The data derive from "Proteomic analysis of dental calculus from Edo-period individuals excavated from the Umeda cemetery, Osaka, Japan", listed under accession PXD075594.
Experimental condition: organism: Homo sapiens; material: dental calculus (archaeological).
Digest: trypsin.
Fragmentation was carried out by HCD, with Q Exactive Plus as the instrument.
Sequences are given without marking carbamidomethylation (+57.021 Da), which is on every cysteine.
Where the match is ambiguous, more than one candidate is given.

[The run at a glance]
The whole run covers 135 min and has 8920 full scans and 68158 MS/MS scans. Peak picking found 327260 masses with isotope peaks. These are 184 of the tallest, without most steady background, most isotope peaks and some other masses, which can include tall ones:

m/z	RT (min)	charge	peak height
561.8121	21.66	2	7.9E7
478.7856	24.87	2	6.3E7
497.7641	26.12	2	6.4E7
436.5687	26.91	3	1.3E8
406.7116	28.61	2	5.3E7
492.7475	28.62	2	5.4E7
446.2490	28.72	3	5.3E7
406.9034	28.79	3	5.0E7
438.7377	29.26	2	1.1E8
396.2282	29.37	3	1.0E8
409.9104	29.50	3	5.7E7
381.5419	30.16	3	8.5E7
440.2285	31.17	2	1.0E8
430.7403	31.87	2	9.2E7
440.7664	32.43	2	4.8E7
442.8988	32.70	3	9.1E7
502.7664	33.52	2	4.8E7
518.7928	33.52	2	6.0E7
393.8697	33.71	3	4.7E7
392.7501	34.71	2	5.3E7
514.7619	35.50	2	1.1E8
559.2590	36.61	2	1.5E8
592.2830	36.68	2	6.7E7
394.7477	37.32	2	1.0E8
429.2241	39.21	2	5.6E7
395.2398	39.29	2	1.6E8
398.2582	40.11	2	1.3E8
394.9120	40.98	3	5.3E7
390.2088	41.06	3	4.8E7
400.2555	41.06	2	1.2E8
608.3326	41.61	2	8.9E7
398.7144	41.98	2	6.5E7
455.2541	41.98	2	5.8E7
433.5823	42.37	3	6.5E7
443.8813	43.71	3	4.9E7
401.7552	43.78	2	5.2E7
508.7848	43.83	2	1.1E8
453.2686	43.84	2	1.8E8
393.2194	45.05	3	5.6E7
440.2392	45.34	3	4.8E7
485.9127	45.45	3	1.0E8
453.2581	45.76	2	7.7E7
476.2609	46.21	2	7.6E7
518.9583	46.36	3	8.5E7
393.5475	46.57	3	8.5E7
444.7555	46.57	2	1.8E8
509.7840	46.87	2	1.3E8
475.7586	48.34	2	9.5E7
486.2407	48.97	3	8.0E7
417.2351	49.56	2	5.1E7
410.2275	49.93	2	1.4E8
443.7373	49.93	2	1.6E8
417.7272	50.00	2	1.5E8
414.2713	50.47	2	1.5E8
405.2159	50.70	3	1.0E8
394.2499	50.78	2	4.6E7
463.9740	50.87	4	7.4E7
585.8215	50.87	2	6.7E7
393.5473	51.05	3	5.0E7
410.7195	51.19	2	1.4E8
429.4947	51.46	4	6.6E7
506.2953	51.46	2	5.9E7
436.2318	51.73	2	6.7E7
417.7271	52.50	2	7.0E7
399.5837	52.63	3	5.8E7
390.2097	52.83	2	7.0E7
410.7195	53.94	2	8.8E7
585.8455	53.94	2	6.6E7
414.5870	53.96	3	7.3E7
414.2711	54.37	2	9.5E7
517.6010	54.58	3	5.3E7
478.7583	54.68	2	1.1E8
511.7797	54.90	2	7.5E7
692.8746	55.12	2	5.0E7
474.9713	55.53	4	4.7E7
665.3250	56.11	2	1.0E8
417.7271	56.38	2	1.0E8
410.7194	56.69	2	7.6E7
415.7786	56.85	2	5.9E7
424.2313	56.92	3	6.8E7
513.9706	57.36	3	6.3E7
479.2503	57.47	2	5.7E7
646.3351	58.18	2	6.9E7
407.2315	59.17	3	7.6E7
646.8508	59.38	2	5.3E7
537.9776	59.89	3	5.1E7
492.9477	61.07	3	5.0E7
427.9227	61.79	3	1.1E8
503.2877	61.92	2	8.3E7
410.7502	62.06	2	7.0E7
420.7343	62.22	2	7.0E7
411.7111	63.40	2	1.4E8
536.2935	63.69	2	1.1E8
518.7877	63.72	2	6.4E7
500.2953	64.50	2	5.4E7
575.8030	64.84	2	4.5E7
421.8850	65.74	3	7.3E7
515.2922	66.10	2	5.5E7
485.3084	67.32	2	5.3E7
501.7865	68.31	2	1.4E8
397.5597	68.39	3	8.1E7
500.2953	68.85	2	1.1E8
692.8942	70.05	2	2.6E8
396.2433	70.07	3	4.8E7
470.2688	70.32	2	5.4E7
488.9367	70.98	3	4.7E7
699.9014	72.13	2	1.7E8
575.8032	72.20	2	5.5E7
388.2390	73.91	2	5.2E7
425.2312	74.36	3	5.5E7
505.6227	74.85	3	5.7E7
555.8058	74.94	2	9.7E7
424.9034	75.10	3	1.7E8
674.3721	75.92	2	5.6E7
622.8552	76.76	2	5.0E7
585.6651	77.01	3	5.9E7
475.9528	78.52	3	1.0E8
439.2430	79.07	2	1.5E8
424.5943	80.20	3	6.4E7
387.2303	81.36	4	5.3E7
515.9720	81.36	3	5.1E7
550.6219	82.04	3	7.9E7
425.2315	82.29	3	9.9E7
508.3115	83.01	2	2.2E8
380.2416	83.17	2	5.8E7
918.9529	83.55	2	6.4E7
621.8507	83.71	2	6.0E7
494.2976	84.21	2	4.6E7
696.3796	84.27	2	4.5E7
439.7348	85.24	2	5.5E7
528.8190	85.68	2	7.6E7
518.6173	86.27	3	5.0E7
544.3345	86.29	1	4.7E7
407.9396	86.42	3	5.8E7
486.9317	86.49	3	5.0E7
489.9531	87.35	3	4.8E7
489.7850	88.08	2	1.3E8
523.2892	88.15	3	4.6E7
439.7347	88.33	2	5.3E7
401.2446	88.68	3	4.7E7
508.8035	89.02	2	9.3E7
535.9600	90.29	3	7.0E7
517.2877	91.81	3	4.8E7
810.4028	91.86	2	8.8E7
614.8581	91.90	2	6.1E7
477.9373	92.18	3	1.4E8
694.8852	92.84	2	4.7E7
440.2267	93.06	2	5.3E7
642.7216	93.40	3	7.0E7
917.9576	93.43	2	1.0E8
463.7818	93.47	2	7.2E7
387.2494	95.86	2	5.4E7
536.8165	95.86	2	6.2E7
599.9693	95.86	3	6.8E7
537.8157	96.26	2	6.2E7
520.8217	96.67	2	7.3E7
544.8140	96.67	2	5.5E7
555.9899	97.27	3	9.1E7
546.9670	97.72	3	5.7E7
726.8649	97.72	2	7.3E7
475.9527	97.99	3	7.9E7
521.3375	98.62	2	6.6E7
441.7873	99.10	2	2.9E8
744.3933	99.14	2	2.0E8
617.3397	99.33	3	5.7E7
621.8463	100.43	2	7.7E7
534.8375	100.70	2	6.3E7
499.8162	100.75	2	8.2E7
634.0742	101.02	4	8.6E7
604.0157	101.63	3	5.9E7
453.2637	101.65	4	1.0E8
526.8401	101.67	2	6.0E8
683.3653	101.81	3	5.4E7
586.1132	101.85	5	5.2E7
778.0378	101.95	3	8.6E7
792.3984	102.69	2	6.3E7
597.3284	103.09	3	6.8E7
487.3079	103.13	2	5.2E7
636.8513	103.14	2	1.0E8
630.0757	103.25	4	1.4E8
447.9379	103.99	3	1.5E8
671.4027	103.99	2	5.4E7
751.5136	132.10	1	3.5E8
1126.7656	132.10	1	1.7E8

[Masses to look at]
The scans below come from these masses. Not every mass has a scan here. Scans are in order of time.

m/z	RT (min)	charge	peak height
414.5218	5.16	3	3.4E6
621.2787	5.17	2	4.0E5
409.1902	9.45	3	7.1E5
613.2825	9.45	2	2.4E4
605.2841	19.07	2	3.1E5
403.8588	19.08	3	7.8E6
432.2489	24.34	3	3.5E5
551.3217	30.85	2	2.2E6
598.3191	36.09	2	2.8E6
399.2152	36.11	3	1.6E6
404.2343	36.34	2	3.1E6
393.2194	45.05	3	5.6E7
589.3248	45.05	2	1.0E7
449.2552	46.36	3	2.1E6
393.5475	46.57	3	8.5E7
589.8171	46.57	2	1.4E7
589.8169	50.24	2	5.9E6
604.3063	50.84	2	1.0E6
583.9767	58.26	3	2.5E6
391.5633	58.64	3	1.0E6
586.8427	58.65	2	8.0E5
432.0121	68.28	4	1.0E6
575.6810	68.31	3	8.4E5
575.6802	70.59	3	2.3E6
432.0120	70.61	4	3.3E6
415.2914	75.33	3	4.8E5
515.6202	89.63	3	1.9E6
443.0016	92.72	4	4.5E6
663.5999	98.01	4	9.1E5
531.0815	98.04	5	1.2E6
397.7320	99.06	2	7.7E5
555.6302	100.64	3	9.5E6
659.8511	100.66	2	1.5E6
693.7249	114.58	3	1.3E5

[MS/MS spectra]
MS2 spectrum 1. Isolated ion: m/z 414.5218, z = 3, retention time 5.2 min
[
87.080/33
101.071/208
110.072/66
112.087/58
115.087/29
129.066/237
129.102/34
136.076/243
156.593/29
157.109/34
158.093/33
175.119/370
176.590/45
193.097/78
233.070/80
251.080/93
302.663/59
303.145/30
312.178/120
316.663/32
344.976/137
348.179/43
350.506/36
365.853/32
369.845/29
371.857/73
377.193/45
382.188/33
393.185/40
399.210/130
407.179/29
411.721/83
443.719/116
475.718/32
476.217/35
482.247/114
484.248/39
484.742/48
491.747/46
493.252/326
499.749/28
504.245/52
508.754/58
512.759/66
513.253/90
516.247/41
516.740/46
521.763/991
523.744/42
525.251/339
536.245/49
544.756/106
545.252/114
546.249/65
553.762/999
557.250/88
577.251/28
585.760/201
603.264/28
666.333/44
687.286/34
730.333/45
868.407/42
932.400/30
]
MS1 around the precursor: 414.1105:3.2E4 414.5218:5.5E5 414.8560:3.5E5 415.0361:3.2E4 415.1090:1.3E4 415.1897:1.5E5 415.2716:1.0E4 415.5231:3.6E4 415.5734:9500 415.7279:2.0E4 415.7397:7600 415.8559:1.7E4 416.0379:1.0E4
Best hit: AGYRTM[+15.9949]M[+15.9949]SHR
How sure: confident
Not ruled out: none in contention
Peak annotations:
101.071: a2
110.072: H immonium
112.087: R-NH3 immonium
129.066: b2
136.076: Y immonium
156.593: y2²⁺
157.109: y1-H2O
158.093: y1-NH3
175.119: y1
312.178: y2
377.193: GYR internal
399.210: y3
443.719: y7-CH4SO²⁺
475.718: y7²⁺
476.217: y7²⁺ 13C
482.247: y4-CH4SO
525.251: y8-CH4SO²⁺
546.249: y4
553.762: y9-CH4SO²⁺
557.250: y8²⁺
577.251: y9-NH3²⁺
585.760: y9²⁺
730.333: y6-CH4SO

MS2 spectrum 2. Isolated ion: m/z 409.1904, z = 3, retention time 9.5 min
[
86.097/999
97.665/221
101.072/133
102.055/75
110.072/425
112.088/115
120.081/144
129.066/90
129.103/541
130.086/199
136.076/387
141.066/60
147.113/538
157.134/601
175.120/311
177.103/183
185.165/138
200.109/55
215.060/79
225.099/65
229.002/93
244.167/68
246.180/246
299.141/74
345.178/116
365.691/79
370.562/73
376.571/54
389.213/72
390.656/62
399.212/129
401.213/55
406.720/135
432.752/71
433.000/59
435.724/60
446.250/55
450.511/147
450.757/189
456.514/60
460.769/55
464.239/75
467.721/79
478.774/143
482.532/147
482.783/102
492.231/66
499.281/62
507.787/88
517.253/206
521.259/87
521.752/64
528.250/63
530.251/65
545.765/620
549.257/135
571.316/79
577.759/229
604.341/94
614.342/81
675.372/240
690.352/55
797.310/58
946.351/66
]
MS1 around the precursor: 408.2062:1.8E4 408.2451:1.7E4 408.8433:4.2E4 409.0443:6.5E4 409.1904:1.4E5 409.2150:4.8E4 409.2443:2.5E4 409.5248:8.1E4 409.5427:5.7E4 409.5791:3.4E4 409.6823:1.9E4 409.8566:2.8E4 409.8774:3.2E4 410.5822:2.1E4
Relative to scan 1, the neutral mass is about 15.99 Da lighter. The peaks in common include that scan's b2, y1 and y3. Moved by the same mass, divided by the ion's charge: that scan's y4 to 530.251, y7²⁺ to 467.721, y8²⁺ to 549.257, y9²⁺ to 577.759.
Best hit: AGYRTM[+15.9949]MSHR
How sure: probable
Not ruled out: AGYRTMM[+15.9949]SHR, unlikely
Too few site-determining ions to place the modification firmly.
Peak annotations for the first candidate:
101.072: a2
110.072: H immonium
112.088: R-NH3 immonium
129.066: b2
136.076: Y immonium
175.120: y1
200.109: y3²⁺
399.212: y3
435.724: y7-CH4SO²⁺
467.721: y7²⁺
517.253: y8-CH4SO²⁺
530.251: y4
545.765: y9-CH4SO²⁺
549.257: y8²⁺
577.759: y9²⁺

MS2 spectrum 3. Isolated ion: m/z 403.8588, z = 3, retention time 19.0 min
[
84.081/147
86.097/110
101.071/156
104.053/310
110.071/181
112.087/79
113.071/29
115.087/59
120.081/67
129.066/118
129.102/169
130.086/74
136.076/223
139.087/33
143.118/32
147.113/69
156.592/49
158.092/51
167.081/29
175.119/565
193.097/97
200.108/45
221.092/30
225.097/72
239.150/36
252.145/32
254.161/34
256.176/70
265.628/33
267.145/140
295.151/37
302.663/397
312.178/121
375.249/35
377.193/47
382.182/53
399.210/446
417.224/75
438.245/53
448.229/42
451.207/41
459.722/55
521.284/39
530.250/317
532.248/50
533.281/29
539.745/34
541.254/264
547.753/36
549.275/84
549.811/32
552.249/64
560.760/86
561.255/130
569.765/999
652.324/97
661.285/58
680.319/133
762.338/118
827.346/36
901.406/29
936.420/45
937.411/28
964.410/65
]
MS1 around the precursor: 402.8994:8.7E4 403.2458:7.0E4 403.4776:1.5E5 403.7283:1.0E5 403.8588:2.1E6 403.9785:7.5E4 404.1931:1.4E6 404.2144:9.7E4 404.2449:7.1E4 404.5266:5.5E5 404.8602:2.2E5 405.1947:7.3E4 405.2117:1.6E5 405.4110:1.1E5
Against scan 2, the neutral mass is about 15.99 Da lighter. Shared peaks include scan 2's b2, y1, y3, y3²⁺ and y4. Moved by the same mass, divided by the ion's charge: that scan's y7²⁺ to 459.722, y8²⁺ to 541.254, y9²⁺ to 569.765.
Best hit: AGYRTMMSHR
How sure: confident
Not ruled out: none in contention
Peak annotations:
101.071: a2
104.053: M immonium
110.071: H immonium
112.087: R-NH3 immonium
129.066: b2
136.076: Y immonium
156.592: y2²⁺
158.092: y1-NH3
175.119: y1
193.097: GY-CO internal
200.108: y3²⁺
221.092: GY internal
225.097: SH internal
265.628: y4²⁺
295.151: y2-NH3
312.178: y2
377.193: GYR internal
382.182: y3-NH3
399.210: y3
448.229: b4
451.207: y7-NH3²⁺
459.722: y7²⁺
521.284: a5
530.250: y4
532.248: b5-NH3
541.254: y8²⁺
549.275: b5
560.760: y9-H2O²⁺
561.255: y9-NH3²⁺
569.765: y9²⁺
652.324: a6
661.285: y5
680.319: b6
762.338: y6
901.406: y7-NH3

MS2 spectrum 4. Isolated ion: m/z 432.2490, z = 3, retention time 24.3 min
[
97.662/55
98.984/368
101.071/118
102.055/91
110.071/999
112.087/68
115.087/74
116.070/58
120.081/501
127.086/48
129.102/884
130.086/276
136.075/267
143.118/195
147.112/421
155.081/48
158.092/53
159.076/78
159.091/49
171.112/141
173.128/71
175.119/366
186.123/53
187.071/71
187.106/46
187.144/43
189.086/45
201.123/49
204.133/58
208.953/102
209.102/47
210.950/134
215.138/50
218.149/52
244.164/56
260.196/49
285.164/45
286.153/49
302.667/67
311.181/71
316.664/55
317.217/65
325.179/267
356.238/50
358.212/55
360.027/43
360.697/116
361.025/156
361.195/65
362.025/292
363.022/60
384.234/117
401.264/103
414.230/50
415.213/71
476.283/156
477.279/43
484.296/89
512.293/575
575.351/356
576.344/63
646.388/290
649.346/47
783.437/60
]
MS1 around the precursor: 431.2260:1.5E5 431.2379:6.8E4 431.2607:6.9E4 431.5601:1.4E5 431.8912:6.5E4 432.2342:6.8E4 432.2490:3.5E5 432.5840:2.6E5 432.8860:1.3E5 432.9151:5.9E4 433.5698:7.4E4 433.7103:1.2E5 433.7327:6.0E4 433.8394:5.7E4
Best hit: RGAVQHAVTSLR
How sure: confident
Not ruled out: none in contention
Peak annotations:
101.071: Q immonium
110.071: H immonium
112.087: R-NH3 immonium
158.092: y1-NH3
175.119: y1
285.164: b3
316.664: b6-NH3²⁺
325.179: b6²⁺
356.238: a4
358.212: y3-NH3
360.697: b7²⁺
384.234: b4
476.283: y4
484.296: a5
512.293: b5
575.351: y5
646.388: y6
649.346: b6

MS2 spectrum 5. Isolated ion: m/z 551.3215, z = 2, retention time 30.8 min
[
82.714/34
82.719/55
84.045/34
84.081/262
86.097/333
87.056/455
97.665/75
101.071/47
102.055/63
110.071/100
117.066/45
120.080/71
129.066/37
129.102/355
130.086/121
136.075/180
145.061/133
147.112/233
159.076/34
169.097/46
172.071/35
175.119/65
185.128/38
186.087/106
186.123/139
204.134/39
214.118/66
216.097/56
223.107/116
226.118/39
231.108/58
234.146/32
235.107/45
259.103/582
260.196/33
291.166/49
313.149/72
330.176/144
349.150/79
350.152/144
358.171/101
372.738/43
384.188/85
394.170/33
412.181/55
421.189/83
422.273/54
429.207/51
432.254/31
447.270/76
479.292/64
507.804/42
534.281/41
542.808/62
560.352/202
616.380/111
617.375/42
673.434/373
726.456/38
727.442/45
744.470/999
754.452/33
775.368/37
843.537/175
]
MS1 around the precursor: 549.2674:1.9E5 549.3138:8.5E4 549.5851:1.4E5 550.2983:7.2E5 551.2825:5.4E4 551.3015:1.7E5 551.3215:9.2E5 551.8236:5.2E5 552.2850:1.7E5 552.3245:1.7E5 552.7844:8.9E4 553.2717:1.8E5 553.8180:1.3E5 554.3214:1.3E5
Best hit: SGNVALLRGSK
How sure: confident
Not ruled out: none in contention
Peak annotations:
84.081: K-NH3 immonium
86.097: L/I immonium
87.056: N immonium
117.066: a2
129.102: y1-H2O
130.086: y1-NH3
145.061: b2
147.112: y1
172.071: GN internal
185.128: AL internal
186.123: NV-CO internal
214.118: NV internal
231.108: a3
234.146: y2
259.103: b3
291.166: y3
330.176: a4
358.171: b4
372.738: y7²⁺
412.181: b5-NH3
422.273: y8²⁺
429.207: b5
447.270: y4
479.292: y9²⁺
507.804: y10²⁺
542.808: prec-NH3²⁺
560.352: y5
673.434: y6
726.456: y7-H2O
727.442: y7-NH3
744.470: y7
843.537: y8

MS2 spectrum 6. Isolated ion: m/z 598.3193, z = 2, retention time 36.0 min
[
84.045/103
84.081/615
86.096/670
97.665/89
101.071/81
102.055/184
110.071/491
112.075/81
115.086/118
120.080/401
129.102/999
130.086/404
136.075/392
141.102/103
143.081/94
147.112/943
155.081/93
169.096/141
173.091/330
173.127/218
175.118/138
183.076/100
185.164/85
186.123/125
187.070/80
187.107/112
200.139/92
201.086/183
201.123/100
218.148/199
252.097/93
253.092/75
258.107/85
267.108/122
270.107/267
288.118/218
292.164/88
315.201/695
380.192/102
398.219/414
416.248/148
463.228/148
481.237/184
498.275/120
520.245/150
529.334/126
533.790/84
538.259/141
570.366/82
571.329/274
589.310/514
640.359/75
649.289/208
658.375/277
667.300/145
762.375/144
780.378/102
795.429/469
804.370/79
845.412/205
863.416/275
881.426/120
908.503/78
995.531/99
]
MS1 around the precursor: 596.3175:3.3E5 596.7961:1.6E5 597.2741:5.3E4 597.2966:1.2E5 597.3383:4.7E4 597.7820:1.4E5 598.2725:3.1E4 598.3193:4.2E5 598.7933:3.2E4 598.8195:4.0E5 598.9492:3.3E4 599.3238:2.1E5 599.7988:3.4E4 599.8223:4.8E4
Best hit: EASIHELTPAK
How sure: confident
Not ruled out: none in contention
Peak annotations:
84.045: E-H2O immonium
84.081: K-NH3 immonium
86.096: L/I immonium
102.055: a1
110.071: H immonium
129.102: y1-H2O
130.086: y1-NH3
141.102: PA-CO internal
147.112: y1
169.096: PA internal
173.091: a2
183.076: b2-H2O
200.139: y2-H2O
201.086: b2
201.123: y2-NH3
218.148: y2
267.108: HE internal
270.107: b3-H2O
288.118: b3
315.201: y3
380.192: IHE internal
398.219: y7²⁺
416.248: y4
481.237: HELT internal
498.275: y9²⁺
520.245: b5-H2O
529.334: y5
533.790: y10²⁺
538.259: b5
589.310: prec-H2O²⁺
640.359: y6-H2O
649.289: b6-H2O
658.375: y6
667.300: b6
762.375: b7-H2O
780.378: b7
795.429: y7
863.416: b8-H2O
881.426: b8

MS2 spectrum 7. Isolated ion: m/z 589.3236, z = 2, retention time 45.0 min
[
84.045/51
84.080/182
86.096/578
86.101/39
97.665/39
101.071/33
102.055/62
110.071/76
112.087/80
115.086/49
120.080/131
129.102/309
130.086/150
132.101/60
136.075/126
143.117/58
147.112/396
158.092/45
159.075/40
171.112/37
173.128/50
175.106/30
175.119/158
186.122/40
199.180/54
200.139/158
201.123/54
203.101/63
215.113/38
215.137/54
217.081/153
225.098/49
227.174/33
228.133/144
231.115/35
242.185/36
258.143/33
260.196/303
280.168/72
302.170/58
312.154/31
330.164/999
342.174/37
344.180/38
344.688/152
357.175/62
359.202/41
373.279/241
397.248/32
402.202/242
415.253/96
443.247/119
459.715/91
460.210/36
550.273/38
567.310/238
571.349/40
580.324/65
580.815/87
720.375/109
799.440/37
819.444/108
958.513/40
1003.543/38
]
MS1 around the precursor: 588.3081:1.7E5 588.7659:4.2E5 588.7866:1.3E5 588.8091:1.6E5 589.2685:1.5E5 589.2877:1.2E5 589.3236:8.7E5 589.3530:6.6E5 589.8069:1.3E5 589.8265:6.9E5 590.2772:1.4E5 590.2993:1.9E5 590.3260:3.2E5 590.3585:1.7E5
Best hit: TTRVGINGFGR
How sure: confident
Not ruled out: none in contention
Peak annotations:
86.096: L/I immonium
112.087: R-NH3 immonium
120.080: F immonium
158.092: y1-NH3
175.106: a2
175.119: y1
203.101: b2
215.113: y2-NH3
342.174: b3-NH3
359.202: b3
550.273: y5
580.324: prec-H2O²⁺
580.815: prec-NH3²⁺
720.375: y7
799.440: b8
819.444: y8
958.513: y9-NH3
1003.543: b10

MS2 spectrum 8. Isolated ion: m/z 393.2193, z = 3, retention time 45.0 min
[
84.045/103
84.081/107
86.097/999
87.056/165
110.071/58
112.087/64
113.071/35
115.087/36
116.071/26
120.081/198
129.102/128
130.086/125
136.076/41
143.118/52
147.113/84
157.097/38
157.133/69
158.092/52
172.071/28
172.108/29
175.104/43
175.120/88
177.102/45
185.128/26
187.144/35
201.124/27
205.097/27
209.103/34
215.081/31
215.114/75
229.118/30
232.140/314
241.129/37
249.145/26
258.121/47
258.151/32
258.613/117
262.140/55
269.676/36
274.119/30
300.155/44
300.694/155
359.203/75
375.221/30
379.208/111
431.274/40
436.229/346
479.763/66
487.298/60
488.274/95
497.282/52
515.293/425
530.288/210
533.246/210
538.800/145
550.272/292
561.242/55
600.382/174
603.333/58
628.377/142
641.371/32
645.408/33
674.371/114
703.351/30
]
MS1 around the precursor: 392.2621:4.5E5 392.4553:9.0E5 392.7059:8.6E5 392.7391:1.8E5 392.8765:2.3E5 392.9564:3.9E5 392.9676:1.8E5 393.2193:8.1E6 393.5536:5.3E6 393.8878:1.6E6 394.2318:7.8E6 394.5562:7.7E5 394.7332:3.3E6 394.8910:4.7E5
The same neutral mass as scan 7, in a different charge state and at about the same time. Recurring here: that scan's b3, y1 and y5.
Best hit: TTRVGINGFGR
How sure: confident
Not ruled out: none in contention
Peak annotations:
86.097: L/I immonium
87.056: N immonium
112.087: R-NH3 immonium
120.081: F immonium
129.102: VG-CO internal
157.097: VG internal
158.092: y1-NH3
172.071: NG internal
175.120: y1
177.102: GF-CO internal
205.097: GF internal
215.114: y2-NH3
232.140: y2
249.145: b5-H2O²⁺
258.151: b5²⁺
359.203: b3
379.208: y3
436.229: y4
479.763: y9-NH3²⁺
487.298: a5
488.274: y9²⁺
497.282: b5-H2O
515.293: b5
530.288: y10-NH3²⁺
533.246: y5-NH3
538.800: y10²⁺
550.272: y5
600.382: a6
628.377: b6
703.351: y7-NH3

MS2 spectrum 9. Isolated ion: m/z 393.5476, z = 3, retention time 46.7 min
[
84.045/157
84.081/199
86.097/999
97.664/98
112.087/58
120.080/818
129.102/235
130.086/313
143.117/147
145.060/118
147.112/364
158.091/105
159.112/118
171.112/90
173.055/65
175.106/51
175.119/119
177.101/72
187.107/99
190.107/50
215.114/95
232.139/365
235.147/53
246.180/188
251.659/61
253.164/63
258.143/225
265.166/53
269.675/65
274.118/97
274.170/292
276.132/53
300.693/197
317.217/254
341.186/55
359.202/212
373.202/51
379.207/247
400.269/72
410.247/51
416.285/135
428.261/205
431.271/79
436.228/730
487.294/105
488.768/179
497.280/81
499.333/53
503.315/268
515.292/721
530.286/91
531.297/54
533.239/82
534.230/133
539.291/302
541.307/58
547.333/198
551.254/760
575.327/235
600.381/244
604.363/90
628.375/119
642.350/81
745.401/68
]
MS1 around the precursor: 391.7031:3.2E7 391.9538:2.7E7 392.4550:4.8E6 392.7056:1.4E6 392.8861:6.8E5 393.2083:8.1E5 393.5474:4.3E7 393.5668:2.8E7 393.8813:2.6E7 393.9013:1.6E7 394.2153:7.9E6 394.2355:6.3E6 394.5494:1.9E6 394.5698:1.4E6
Against scan 8, the neutral mass is about 0.98 Da heavier. The peaks in common include scan 8's b3, b5, b6, y1, y2, y3 and y4. Shifted by that mass, divided by the ion's charge: scan 8's y5 to 551.254, y9²⁺ to 488.768, y10²⁺ to 539.291.
Best hit: TTRVGIN[+0.9840]GFGR
How sure: confident
Not ruled out: none in contention
Peak annotations:
86.097: L/I immonium
112.087: R-NH3 immonium
120.080: F immonium
143.117: GI-CO internal
145.060: N[+0.9840]G-CO internal
158.091: y1-NH3
171.112: GI internal
173.055: N[+0.9840]G internal
175.106: a2
175.119: y1
190.107: y3²⁺
215.114: y2-NH3
232.139: y2
276.132: y5²⁺
359.202: b3
379.207: y3
436.228: y4
487.294: a5
488.768: y9²⁺
497.280: b5-H2O
515.292: b5
530.286: y10-H2O²⁺
534.230: y5-NH3
539.291: y10²⁺
551.254: y5
600.381: a6
628.375: b6

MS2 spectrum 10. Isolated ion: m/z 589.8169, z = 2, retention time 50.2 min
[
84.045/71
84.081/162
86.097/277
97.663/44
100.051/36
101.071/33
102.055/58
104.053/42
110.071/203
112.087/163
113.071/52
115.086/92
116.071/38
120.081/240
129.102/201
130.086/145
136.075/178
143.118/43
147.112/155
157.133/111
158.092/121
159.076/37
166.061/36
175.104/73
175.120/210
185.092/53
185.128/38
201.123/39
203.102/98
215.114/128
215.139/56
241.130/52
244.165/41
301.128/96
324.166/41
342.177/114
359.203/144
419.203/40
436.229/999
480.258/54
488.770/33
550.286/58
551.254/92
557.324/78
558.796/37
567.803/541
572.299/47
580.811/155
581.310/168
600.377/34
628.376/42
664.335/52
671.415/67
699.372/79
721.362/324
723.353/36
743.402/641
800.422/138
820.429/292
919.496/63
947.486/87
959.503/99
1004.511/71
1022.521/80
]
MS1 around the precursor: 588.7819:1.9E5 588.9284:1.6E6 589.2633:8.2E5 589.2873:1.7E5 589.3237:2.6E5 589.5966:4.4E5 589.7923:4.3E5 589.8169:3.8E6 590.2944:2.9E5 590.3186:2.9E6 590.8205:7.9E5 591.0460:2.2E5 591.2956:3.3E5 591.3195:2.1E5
Same neutral mass as scan 9, at another charge, but 3 min later. The peaks in common include scan 9's b3, b6, y1, y4, y5 and y9²⁺.
Best hit: TTRVGIN[+0.9840]GFGR
How sure: confident
Not ruled out: none in contention
Peak annotations:
86.097: L/I immonium
112.087: R-NH3 immonium
120.081: F immonium
158.092: y1-NH3
175.104: a2
175.120: y1
185.092: b2-H2O
203.102: b2
215.114: y2-NH3
342.177: b3-NH3
359.203: b3
419.203: y4-NH3
436.229: y4
480.258: y9-NH3²⁺
488.770: y9²⁺
551.254: y5
580.811: prec-H2O²⁺
581.310: prec-H2O²⁺ 13C
600.377: a6
628.376: b6
664.335: y6
721.362: y7
743.402: b7
800.422: b8
820.429: y8
919.496: a9
947.486: b9
959.503: y9-NH3
1004.511: b10

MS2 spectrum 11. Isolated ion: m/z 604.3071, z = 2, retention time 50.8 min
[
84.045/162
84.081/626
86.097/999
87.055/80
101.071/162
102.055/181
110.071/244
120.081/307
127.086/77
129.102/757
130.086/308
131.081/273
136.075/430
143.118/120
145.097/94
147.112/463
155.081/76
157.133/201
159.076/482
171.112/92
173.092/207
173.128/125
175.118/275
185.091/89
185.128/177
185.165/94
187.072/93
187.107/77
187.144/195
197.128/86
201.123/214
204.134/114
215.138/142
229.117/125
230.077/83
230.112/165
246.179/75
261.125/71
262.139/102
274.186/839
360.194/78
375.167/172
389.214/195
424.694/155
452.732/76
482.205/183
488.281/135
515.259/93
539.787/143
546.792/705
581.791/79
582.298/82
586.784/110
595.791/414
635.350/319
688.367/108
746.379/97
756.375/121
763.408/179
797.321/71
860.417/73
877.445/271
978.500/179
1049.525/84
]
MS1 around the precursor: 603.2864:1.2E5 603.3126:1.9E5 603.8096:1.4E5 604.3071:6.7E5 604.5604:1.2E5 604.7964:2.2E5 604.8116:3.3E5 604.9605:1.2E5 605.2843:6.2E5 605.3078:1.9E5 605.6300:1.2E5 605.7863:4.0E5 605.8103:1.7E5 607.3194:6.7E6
Best hit: SAATNQFVDVR
How sure: confident
Not ruled out: none in contention
Peak annotations:
84.045: Q-NH3 immonium
87.055: N immonium
101.071: Q immonium
120.081: F immonium
131.081: a2
159.076: b2
175.118: y1
230.112: b3
274.186: y2
389.214: y3
488.281: y4
595.791: prec-NH3²⁺
635.350: y5
746.379: y6-NH3
763.408: y6
860.417: y7-NH3
877.445: y7
978.500: y8
1049.525: y9

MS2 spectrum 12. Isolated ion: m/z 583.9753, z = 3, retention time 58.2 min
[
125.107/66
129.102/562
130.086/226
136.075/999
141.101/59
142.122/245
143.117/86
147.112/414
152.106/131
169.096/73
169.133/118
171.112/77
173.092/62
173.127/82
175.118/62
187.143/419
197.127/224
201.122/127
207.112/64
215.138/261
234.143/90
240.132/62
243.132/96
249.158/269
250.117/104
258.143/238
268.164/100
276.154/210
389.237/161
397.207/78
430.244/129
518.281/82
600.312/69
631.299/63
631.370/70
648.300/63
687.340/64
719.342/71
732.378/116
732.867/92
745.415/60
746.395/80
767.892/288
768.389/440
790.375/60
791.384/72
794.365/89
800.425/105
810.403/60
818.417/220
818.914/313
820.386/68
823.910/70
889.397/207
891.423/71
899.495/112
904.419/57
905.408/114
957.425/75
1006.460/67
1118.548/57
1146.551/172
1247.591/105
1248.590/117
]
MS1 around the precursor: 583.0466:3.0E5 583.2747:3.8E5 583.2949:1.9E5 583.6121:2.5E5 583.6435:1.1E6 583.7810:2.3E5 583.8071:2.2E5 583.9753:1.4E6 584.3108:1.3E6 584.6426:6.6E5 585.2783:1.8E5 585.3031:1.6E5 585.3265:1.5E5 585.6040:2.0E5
Best hit: LTAYREQAANLEIEK at M+1
How sure: probable
Not ruled out: LTAYREQAAN[+0.9840]LEIEK, unlikely
The 1 Da shift has two readings: isotope or deamidation.
Peak annotations for the first candidate:
129.102: y1-H2O
130.086: y1-NH3
136.075: Y immonium
147.112: y1
173.092: TA internal
187.143: a2
197.127: b2-H2O
215.138: b2
243.132: LE internal
258.143: y2-H2O
268.164: b3-H2O
276.154: y2
389.237: y3
518.281: y4
631.370: y5
732.378: y12²⁺
767.892: y13²⁺
768.389: y13²⁺ 13C
818.417: y14²⁺
818.914: y14²⁺ 13C
1118.548: b10

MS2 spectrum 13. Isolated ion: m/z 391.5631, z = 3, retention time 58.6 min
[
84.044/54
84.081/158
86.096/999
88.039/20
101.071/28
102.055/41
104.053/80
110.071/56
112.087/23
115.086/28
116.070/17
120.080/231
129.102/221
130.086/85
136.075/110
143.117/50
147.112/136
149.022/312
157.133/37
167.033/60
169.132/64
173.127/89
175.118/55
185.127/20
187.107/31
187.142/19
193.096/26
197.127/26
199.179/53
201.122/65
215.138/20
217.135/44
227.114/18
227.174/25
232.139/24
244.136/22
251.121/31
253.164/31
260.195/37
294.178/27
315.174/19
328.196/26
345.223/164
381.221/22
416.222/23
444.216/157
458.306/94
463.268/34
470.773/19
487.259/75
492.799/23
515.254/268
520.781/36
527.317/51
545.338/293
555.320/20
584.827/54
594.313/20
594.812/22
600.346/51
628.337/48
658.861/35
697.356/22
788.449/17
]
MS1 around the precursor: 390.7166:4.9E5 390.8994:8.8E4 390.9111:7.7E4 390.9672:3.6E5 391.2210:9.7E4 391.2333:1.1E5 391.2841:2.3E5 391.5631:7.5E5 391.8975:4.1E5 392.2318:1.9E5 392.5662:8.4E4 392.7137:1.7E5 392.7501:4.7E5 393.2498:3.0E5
Best hit: SRAEALSLIRG
How sure: confident
Not ruled out: none in contention
Peak annotations:
84.044: E-H2O immonium
86.096: L/I immonium
102.055: E immonium
112.087: R-NH3 immonium
157.133: AL-CO internal
173.127: LS-CO internal
185.127: AL internal
199.179: LI-CO internal
201.122: LS internal
227.114: b2-NH3
227.174: LI internal
232.139: y2
244.136: b2
315.174: b3
328.196: y3-NH3
345.223: y3
416.222: a4
444.216: b4
458.306: y4
487.259: a5
515.254: b5
545.338: y5
600.346: a6
628.337: b6
697.356: b7-H2O

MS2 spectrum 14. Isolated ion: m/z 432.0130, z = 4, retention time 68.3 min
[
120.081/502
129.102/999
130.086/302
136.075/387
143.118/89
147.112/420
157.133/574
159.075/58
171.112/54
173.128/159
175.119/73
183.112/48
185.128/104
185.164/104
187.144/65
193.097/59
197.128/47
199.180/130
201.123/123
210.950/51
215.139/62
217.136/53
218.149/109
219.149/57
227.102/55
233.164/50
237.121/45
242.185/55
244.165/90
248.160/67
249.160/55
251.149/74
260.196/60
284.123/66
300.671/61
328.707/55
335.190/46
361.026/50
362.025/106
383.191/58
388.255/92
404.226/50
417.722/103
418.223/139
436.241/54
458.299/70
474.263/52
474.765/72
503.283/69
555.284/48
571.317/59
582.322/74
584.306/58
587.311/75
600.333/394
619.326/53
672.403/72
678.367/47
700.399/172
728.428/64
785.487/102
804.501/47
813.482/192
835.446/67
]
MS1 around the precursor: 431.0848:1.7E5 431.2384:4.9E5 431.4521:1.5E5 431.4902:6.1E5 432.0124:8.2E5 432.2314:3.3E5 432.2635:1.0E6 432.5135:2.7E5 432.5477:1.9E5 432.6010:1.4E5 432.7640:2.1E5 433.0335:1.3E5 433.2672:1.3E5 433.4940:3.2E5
Best hit: ALERTLSIIKPDAVAK
How sure: confident
Not ruled out: none in contention
Peak annotations:
129.102: y1-H2O
130.086: y1-NH3
147.112: y1
157.133: a2
185.128: b2
201.123: y2-NH3
218.149: y2
284.123: PDA internal
300.671: y6²⁺
383.191: PDAV internal
388.255: y4
503.283: y5
571.317: b5
582.322: y6-H2O
600.333: y6
728.428: y7

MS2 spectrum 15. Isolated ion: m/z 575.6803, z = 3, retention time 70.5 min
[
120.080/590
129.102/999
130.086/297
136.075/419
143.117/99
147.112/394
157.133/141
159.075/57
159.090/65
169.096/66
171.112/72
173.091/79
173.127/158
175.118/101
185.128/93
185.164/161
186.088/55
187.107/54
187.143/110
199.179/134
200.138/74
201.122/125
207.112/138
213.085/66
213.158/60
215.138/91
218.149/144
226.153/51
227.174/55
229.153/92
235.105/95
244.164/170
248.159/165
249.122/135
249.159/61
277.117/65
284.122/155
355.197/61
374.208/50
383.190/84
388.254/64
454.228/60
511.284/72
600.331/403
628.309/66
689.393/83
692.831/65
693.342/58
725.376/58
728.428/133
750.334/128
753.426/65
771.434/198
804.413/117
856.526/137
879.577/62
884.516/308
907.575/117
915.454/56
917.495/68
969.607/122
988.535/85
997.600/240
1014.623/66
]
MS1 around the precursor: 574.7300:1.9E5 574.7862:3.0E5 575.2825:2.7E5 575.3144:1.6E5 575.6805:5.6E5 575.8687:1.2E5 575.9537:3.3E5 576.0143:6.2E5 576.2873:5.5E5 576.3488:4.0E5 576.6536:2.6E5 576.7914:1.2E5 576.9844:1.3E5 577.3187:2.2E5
Same neutral mass as scan 14, in a different charge state, but 2 min later. Shared peaks include scan 14's b2, y1, y2, y4, y6 and y7.
Best hit: ALERTLSIIKPDAVAK
How sure: confident
Not ruled out: none in contention
Peak annotations:
129.102: y1-H2O
130.086: y1-NH3
147.112: y1
157.133: a2
185.128: b2
200.138: y2-H2O
201.122: y2-NH3
218.149: y2
284.122: PDA internal
383.190: PDAV internal
388.254: y4
454.228: PDAVA internal
600.331: y6
728.428: y7
753.426: b7-H2O
771.434: b7
856.526: a8
884.516: b8
969.607: a9
997.600: b9

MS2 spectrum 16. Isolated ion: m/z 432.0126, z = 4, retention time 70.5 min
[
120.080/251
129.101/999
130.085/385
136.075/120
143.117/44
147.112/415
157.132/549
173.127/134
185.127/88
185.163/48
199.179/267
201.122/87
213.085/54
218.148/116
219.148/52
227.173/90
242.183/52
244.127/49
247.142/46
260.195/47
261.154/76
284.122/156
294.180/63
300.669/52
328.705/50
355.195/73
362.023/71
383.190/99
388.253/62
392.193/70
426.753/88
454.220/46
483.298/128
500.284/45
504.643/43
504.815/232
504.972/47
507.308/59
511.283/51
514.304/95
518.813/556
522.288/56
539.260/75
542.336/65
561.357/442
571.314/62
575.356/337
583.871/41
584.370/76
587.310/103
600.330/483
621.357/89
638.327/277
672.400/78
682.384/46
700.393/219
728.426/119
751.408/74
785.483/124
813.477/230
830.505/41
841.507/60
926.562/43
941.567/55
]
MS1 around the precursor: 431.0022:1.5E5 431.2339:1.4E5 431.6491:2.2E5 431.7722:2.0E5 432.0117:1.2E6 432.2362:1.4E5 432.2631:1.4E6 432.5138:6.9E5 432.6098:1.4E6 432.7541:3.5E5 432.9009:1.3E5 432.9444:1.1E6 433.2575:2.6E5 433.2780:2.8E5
Same precursor as scan 14, but 2 min later. The peaks in common include that scan's b2, b5, y1, y2, y4, y6, y6²⁺ and y7.
Best hit: ALERTLSIIKPDAVAK
How sure: confident
Not ruled out: none in contention
Peak annotations:
129.101: y1-H2O
130.085: y1-NH3
147.112: y1
157.132: a2
185.127: b2
201.122: y2-NH3
218.148: y2
284.122: PDA internal
300.669: y6²⁺
383.190: PDAV internal
388.253: y4
514.304: y14³⁺
571.314: b5
600.330: y6
728.426: y7
841.507: y8

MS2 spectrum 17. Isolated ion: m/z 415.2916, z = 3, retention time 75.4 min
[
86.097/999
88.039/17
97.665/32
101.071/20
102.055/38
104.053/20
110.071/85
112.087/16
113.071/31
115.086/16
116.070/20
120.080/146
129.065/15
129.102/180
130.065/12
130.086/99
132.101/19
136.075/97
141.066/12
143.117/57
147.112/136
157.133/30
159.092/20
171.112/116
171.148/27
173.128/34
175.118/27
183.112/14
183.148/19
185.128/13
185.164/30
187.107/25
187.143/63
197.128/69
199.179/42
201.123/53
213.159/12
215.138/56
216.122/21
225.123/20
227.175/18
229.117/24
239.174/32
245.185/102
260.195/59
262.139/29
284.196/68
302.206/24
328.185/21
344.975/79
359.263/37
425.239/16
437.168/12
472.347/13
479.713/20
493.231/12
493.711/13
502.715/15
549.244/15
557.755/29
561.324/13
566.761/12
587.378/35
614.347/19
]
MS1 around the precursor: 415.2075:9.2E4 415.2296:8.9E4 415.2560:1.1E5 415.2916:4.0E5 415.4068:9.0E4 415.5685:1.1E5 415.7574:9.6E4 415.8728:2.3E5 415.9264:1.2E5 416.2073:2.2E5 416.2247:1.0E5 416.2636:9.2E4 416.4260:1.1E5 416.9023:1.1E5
Best hit: no peptide assigned

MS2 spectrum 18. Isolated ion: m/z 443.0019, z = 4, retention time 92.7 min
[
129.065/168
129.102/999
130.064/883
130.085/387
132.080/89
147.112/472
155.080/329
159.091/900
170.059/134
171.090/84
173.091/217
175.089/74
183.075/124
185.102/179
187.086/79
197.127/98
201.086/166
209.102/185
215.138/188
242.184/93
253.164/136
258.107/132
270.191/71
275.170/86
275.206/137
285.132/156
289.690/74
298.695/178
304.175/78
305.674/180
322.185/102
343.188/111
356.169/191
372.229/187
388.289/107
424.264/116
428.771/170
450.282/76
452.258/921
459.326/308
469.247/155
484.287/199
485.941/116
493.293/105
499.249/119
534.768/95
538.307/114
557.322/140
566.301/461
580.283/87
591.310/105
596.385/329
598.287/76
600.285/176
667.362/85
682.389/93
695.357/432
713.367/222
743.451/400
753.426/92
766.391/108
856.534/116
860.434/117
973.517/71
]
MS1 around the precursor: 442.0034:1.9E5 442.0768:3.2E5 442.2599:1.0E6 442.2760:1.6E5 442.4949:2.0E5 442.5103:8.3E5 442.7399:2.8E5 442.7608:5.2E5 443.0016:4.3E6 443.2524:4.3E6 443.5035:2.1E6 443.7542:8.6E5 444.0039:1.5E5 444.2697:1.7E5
Best hit: EALRWGAEIFHALKK
How sure: confident
Not ruled out: none in contention
Peak annotations:
129.065: GA internal
129.102: y1-H2O
130.085: y1-NH3
147.112: y1
159.091: W immonium
173.091: a2
183.075: b2-H2O
201.086: b2
209.102: HA internal
242.184: LK internal
258.107: GAE internal
270.191: LR internal
275.206: y2
285.132: FH internal
298.695: y5²⁺
322.185: HAL internal
343.188: RW internal
356.169: FHA internal
372.229: y6²⁺
388.289: y3
428.771: y7²⁺
450.282: HALK internal
452.258: b4-H2O
459.326: y4
484.287: y8-H2O²⁺
485.941: y12³⁺
493.293: y8²⁺
557.322: y10²⁺
596.385: y5
695.357: b6-H2O
713.367: b6
743.451: y6
766.391: b7-H2O
856.534: y7

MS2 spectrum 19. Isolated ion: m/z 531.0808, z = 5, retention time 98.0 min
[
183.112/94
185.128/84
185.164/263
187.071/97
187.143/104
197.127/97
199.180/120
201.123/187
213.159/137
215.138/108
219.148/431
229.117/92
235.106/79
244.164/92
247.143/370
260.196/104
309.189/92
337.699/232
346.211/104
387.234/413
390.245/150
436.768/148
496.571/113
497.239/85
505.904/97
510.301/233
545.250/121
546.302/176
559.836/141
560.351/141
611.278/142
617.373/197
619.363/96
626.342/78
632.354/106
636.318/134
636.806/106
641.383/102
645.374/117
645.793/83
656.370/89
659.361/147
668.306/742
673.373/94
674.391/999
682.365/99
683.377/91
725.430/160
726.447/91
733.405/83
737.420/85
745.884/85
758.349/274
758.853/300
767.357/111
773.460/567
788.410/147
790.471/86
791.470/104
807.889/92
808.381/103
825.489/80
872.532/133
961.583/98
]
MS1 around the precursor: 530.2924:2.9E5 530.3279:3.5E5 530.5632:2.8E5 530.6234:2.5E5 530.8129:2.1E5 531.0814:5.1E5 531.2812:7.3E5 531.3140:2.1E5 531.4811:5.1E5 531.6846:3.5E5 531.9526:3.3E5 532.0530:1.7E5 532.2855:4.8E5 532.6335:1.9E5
Best hit: VM[+15.9949]HEYERLFNPTVFVVGGGISRK
How sure: probable
Not ruled out: none in contention
Peak annotations:
183.112: b2-CH4SO
201.123: TV internal
219.148: VF-CO internal
247.143: VF internal
309.189: y6²⁺
337.699: y7²⁺
346.211: VFV internal
387.234: y8²⁺
390.245: y3
436.768: y9²⁺
510.301: y10²⁺
546.302: ERLF internal
559.836: y11²⁺
560.351: y5
617.373: y6
668.306: b10²⁺
674.391: y7
758.349: b12-H2O²⁺
758.853: b12-H2O²⁺ 13C
767.357: b12²⁺
773.460: y8
807.889: b13-H2O²⁺
808.381: b13-NH3²⁺
872.532: y9

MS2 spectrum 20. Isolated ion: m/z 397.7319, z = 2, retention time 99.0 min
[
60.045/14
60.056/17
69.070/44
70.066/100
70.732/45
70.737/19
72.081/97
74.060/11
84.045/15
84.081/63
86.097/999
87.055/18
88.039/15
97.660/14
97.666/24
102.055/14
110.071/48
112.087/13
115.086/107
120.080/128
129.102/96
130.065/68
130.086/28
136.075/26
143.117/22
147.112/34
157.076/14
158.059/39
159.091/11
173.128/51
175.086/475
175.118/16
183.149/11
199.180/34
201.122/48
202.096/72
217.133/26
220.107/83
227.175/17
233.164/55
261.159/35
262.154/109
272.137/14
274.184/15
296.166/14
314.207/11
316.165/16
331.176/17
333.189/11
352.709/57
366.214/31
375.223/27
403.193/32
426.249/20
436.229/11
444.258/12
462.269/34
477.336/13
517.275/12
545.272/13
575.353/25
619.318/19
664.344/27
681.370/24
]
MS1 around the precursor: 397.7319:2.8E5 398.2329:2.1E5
Best hit: no peptide assigned

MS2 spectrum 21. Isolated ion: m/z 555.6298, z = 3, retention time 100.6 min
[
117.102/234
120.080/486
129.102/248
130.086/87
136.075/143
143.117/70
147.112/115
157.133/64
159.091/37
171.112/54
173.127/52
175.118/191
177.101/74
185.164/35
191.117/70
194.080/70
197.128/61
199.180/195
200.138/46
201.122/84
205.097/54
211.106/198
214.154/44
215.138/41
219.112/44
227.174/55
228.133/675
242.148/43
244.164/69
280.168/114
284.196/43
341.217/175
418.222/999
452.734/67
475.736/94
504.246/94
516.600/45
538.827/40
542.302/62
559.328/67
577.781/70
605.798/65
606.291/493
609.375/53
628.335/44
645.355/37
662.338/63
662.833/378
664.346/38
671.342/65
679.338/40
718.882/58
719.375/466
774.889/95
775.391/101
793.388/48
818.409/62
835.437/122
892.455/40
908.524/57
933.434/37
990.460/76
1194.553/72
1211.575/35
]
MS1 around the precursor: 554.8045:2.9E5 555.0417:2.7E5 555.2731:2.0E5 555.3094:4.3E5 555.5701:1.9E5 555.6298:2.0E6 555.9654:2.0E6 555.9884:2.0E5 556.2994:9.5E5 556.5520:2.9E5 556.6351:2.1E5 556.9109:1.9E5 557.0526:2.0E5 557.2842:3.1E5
Best hit: VQLIGFGN[+0.9840]FEVRER
How sure: confident
Not ruled out: none in contention
Peak annotations:
120.080: F immonium
143.117: IG-CO internal
171.112: IG internal
175.118: y1
177.101: GF-CO internal
199.180: LI-CO internal
200.138: a2
205.097: GF internal
211.106: b2-NH3
214.154: QL-CO internal
227.174: LI internal
228.133: b2
242.148: QL internal
280.168: y4²⁺
284.196: LIG internal
341.217: b3
418.222: y6²⁺
475.736: y7²⁺
504.246: y8²⁺
542.302: y4-NH3
559.328: y4
577.781: y9²⁺
606.291: y10²⁺
662.833: y11²⁺
671.342: y5-NH3
719.375: y12²⁺
774.889: y13-NH3²⁺
775.391: y13-NH3²⁺ 13C
818.409: y6-NH3
835.437: y6
933.434: y7-NH3
990.460: y8-NH3
1194.553: y10-NH3
1211.575: y10

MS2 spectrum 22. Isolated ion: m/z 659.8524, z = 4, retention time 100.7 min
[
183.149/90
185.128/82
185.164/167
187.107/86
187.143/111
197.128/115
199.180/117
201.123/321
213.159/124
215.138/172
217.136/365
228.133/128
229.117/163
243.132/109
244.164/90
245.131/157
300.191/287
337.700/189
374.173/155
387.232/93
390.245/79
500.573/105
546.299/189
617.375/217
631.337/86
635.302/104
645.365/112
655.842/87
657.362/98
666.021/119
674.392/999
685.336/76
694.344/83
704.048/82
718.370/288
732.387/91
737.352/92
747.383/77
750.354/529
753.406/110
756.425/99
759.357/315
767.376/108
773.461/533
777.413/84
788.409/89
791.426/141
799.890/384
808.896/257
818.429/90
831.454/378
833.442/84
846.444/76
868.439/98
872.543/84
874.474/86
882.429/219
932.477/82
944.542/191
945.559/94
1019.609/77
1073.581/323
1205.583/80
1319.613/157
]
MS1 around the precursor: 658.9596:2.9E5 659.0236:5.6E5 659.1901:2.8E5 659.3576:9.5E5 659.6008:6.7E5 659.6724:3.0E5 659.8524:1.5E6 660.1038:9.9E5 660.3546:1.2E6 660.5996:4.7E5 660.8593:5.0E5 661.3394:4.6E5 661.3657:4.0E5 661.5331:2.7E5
Best hit: VMHEYERLFNPTVFVVGGGISRK at M+1
How sure: probable
Not ruled out: none in contention
Peak annotations:
201.123: TV internal
228.133: GGI internal
337.700: y7²⁺
387.232: y8²⁺
390.245: y3
546.299: ERLF internal
617.375: y6
657.362: y7-NH3
674.392: y7
750.354: b12-H2O²⁺
756.425: y8-NH3
759.357: b12²⁺
773.461: y8
799.890: b13-H2O²⁺
808.896: b13²⁺
872.543: y9
882.429: b14²⁺
1019.609: y10
1205.583: b9
1319.613: b10

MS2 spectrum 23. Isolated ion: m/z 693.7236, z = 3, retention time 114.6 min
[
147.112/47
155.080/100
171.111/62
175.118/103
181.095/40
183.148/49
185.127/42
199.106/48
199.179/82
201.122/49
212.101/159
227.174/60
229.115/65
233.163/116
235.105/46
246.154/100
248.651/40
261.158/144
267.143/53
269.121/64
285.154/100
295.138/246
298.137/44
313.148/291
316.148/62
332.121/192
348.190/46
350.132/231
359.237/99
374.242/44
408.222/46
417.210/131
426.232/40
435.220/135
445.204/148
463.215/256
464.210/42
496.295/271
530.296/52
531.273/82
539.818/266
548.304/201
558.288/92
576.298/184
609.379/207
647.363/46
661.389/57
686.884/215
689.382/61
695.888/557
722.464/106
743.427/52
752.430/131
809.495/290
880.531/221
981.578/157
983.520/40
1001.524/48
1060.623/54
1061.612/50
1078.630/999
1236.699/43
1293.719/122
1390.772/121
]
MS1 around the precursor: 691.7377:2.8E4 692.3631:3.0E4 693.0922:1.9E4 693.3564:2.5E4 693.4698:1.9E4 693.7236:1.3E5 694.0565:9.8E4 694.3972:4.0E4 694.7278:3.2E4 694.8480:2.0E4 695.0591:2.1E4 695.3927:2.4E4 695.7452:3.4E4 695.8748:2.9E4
Best hit: LN[+0.9840]SFILPGGTPTASLLHIAR
How sure: confident
Not ruled out: none in contention
Peak annotations:
155.080: PG internal
171.111: TP-CO internal
175.118: y1
181.095: TP-H2O internal
185.127: IA internal
199.106: TP internal
199.179: IL-CO internal
201.122: a2
212.101: PGG internal
227.174: IL internal
229.115: b2
233.163: FI-CO internal
235.105: SF internal
246.154: y2
248.651: y4²⁺
261.158: FI internal
298.137: b3-H2O
313.148: PGGT internal
316.148: b3
332.121: N[+0.9840]SF-H2O internal
348.190: SFI internal
350.132: N[+0.9840]SF internal
359.237: y3
374.242: FIL internal
435.220: a4
445.204: b4-H2O
463.215: b4
496.295: y4
539.818: y10²⁺
548.304: a5
558.288: b5-H2O
576.298: b5
609.379: y5
647.363: y13²⁺
661.389: a6
686.884: y14-H2O²⁺
689.382: b6
695.888: y14²⁺
722.464: y6
743.427: y15-H2O²⁺
752.430: y15²⁺
809.495: y7
880.531: y8
981.578: y9
983.520: b10-H2O
1001.524: b10
1060.623: y10-H2O
1061.612: y10-NH3
1078.630: y10
1236.699: y12
1293.719: y13
1390.772: y14

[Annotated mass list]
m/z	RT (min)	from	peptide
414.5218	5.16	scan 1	AGYRTM[+15.9949]M[+15.9949]SHR
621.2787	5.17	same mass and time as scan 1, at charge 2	AGYRTM[+15.9949]M[+15.9949]SHR
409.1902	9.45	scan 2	AGYRTM[+15.9949]MSHR (site uncertain)
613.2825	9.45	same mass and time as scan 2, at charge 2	AGYRTM[+15.9949]MSHR (site uncertain)
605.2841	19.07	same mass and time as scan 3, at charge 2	AGYRTMMSHR
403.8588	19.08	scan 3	AGYRTMMSHR
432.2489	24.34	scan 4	RGAVQHAVTSLR
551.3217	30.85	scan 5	SGNVALLRGSK
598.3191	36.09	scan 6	EASIHELTPAK
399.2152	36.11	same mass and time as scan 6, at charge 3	EASIHELTPAK
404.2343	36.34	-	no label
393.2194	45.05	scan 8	TTRVGINGFGR
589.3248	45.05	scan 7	TTRVGINGFGR
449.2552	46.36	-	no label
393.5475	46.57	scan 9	TTRVGIN[+0.9840]GFGR
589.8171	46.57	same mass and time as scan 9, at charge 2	TTRVGIN[+0.9840]GFGR
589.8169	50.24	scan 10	TTRVGIN[+0.9840]GFGR
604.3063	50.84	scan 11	SAATNQFVDVR
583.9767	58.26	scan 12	LTAYREQAANLEIEK at M+1
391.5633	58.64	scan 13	SRAEALSLIRG
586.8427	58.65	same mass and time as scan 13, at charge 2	SRAEALSLIRG
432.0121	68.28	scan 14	ALERTLSIIKPDAVAK
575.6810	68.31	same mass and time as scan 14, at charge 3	ALERTLSIIKPDAVAK
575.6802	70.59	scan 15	ALERTLSIIKPDAVAK
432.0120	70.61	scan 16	ALERTLSIIKPDAVAK
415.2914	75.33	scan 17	no label
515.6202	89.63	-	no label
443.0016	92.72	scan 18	EALRWGAEIFHALKK
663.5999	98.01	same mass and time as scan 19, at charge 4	VM[+15.9949]HEYERLFNPTVFVVGGGISRK
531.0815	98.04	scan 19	VM[+15.9949]HEYERLFNPTVFVVGGGISRK
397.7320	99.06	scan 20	no label
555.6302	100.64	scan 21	VQLIGFGN[+0.9840]FEVRER
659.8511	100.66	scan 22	VMHEYERLFNPTVFVVGGGISRK at M+1
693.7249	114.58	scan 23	LN[+0.9840]SFILPGGTPTASLLHIAR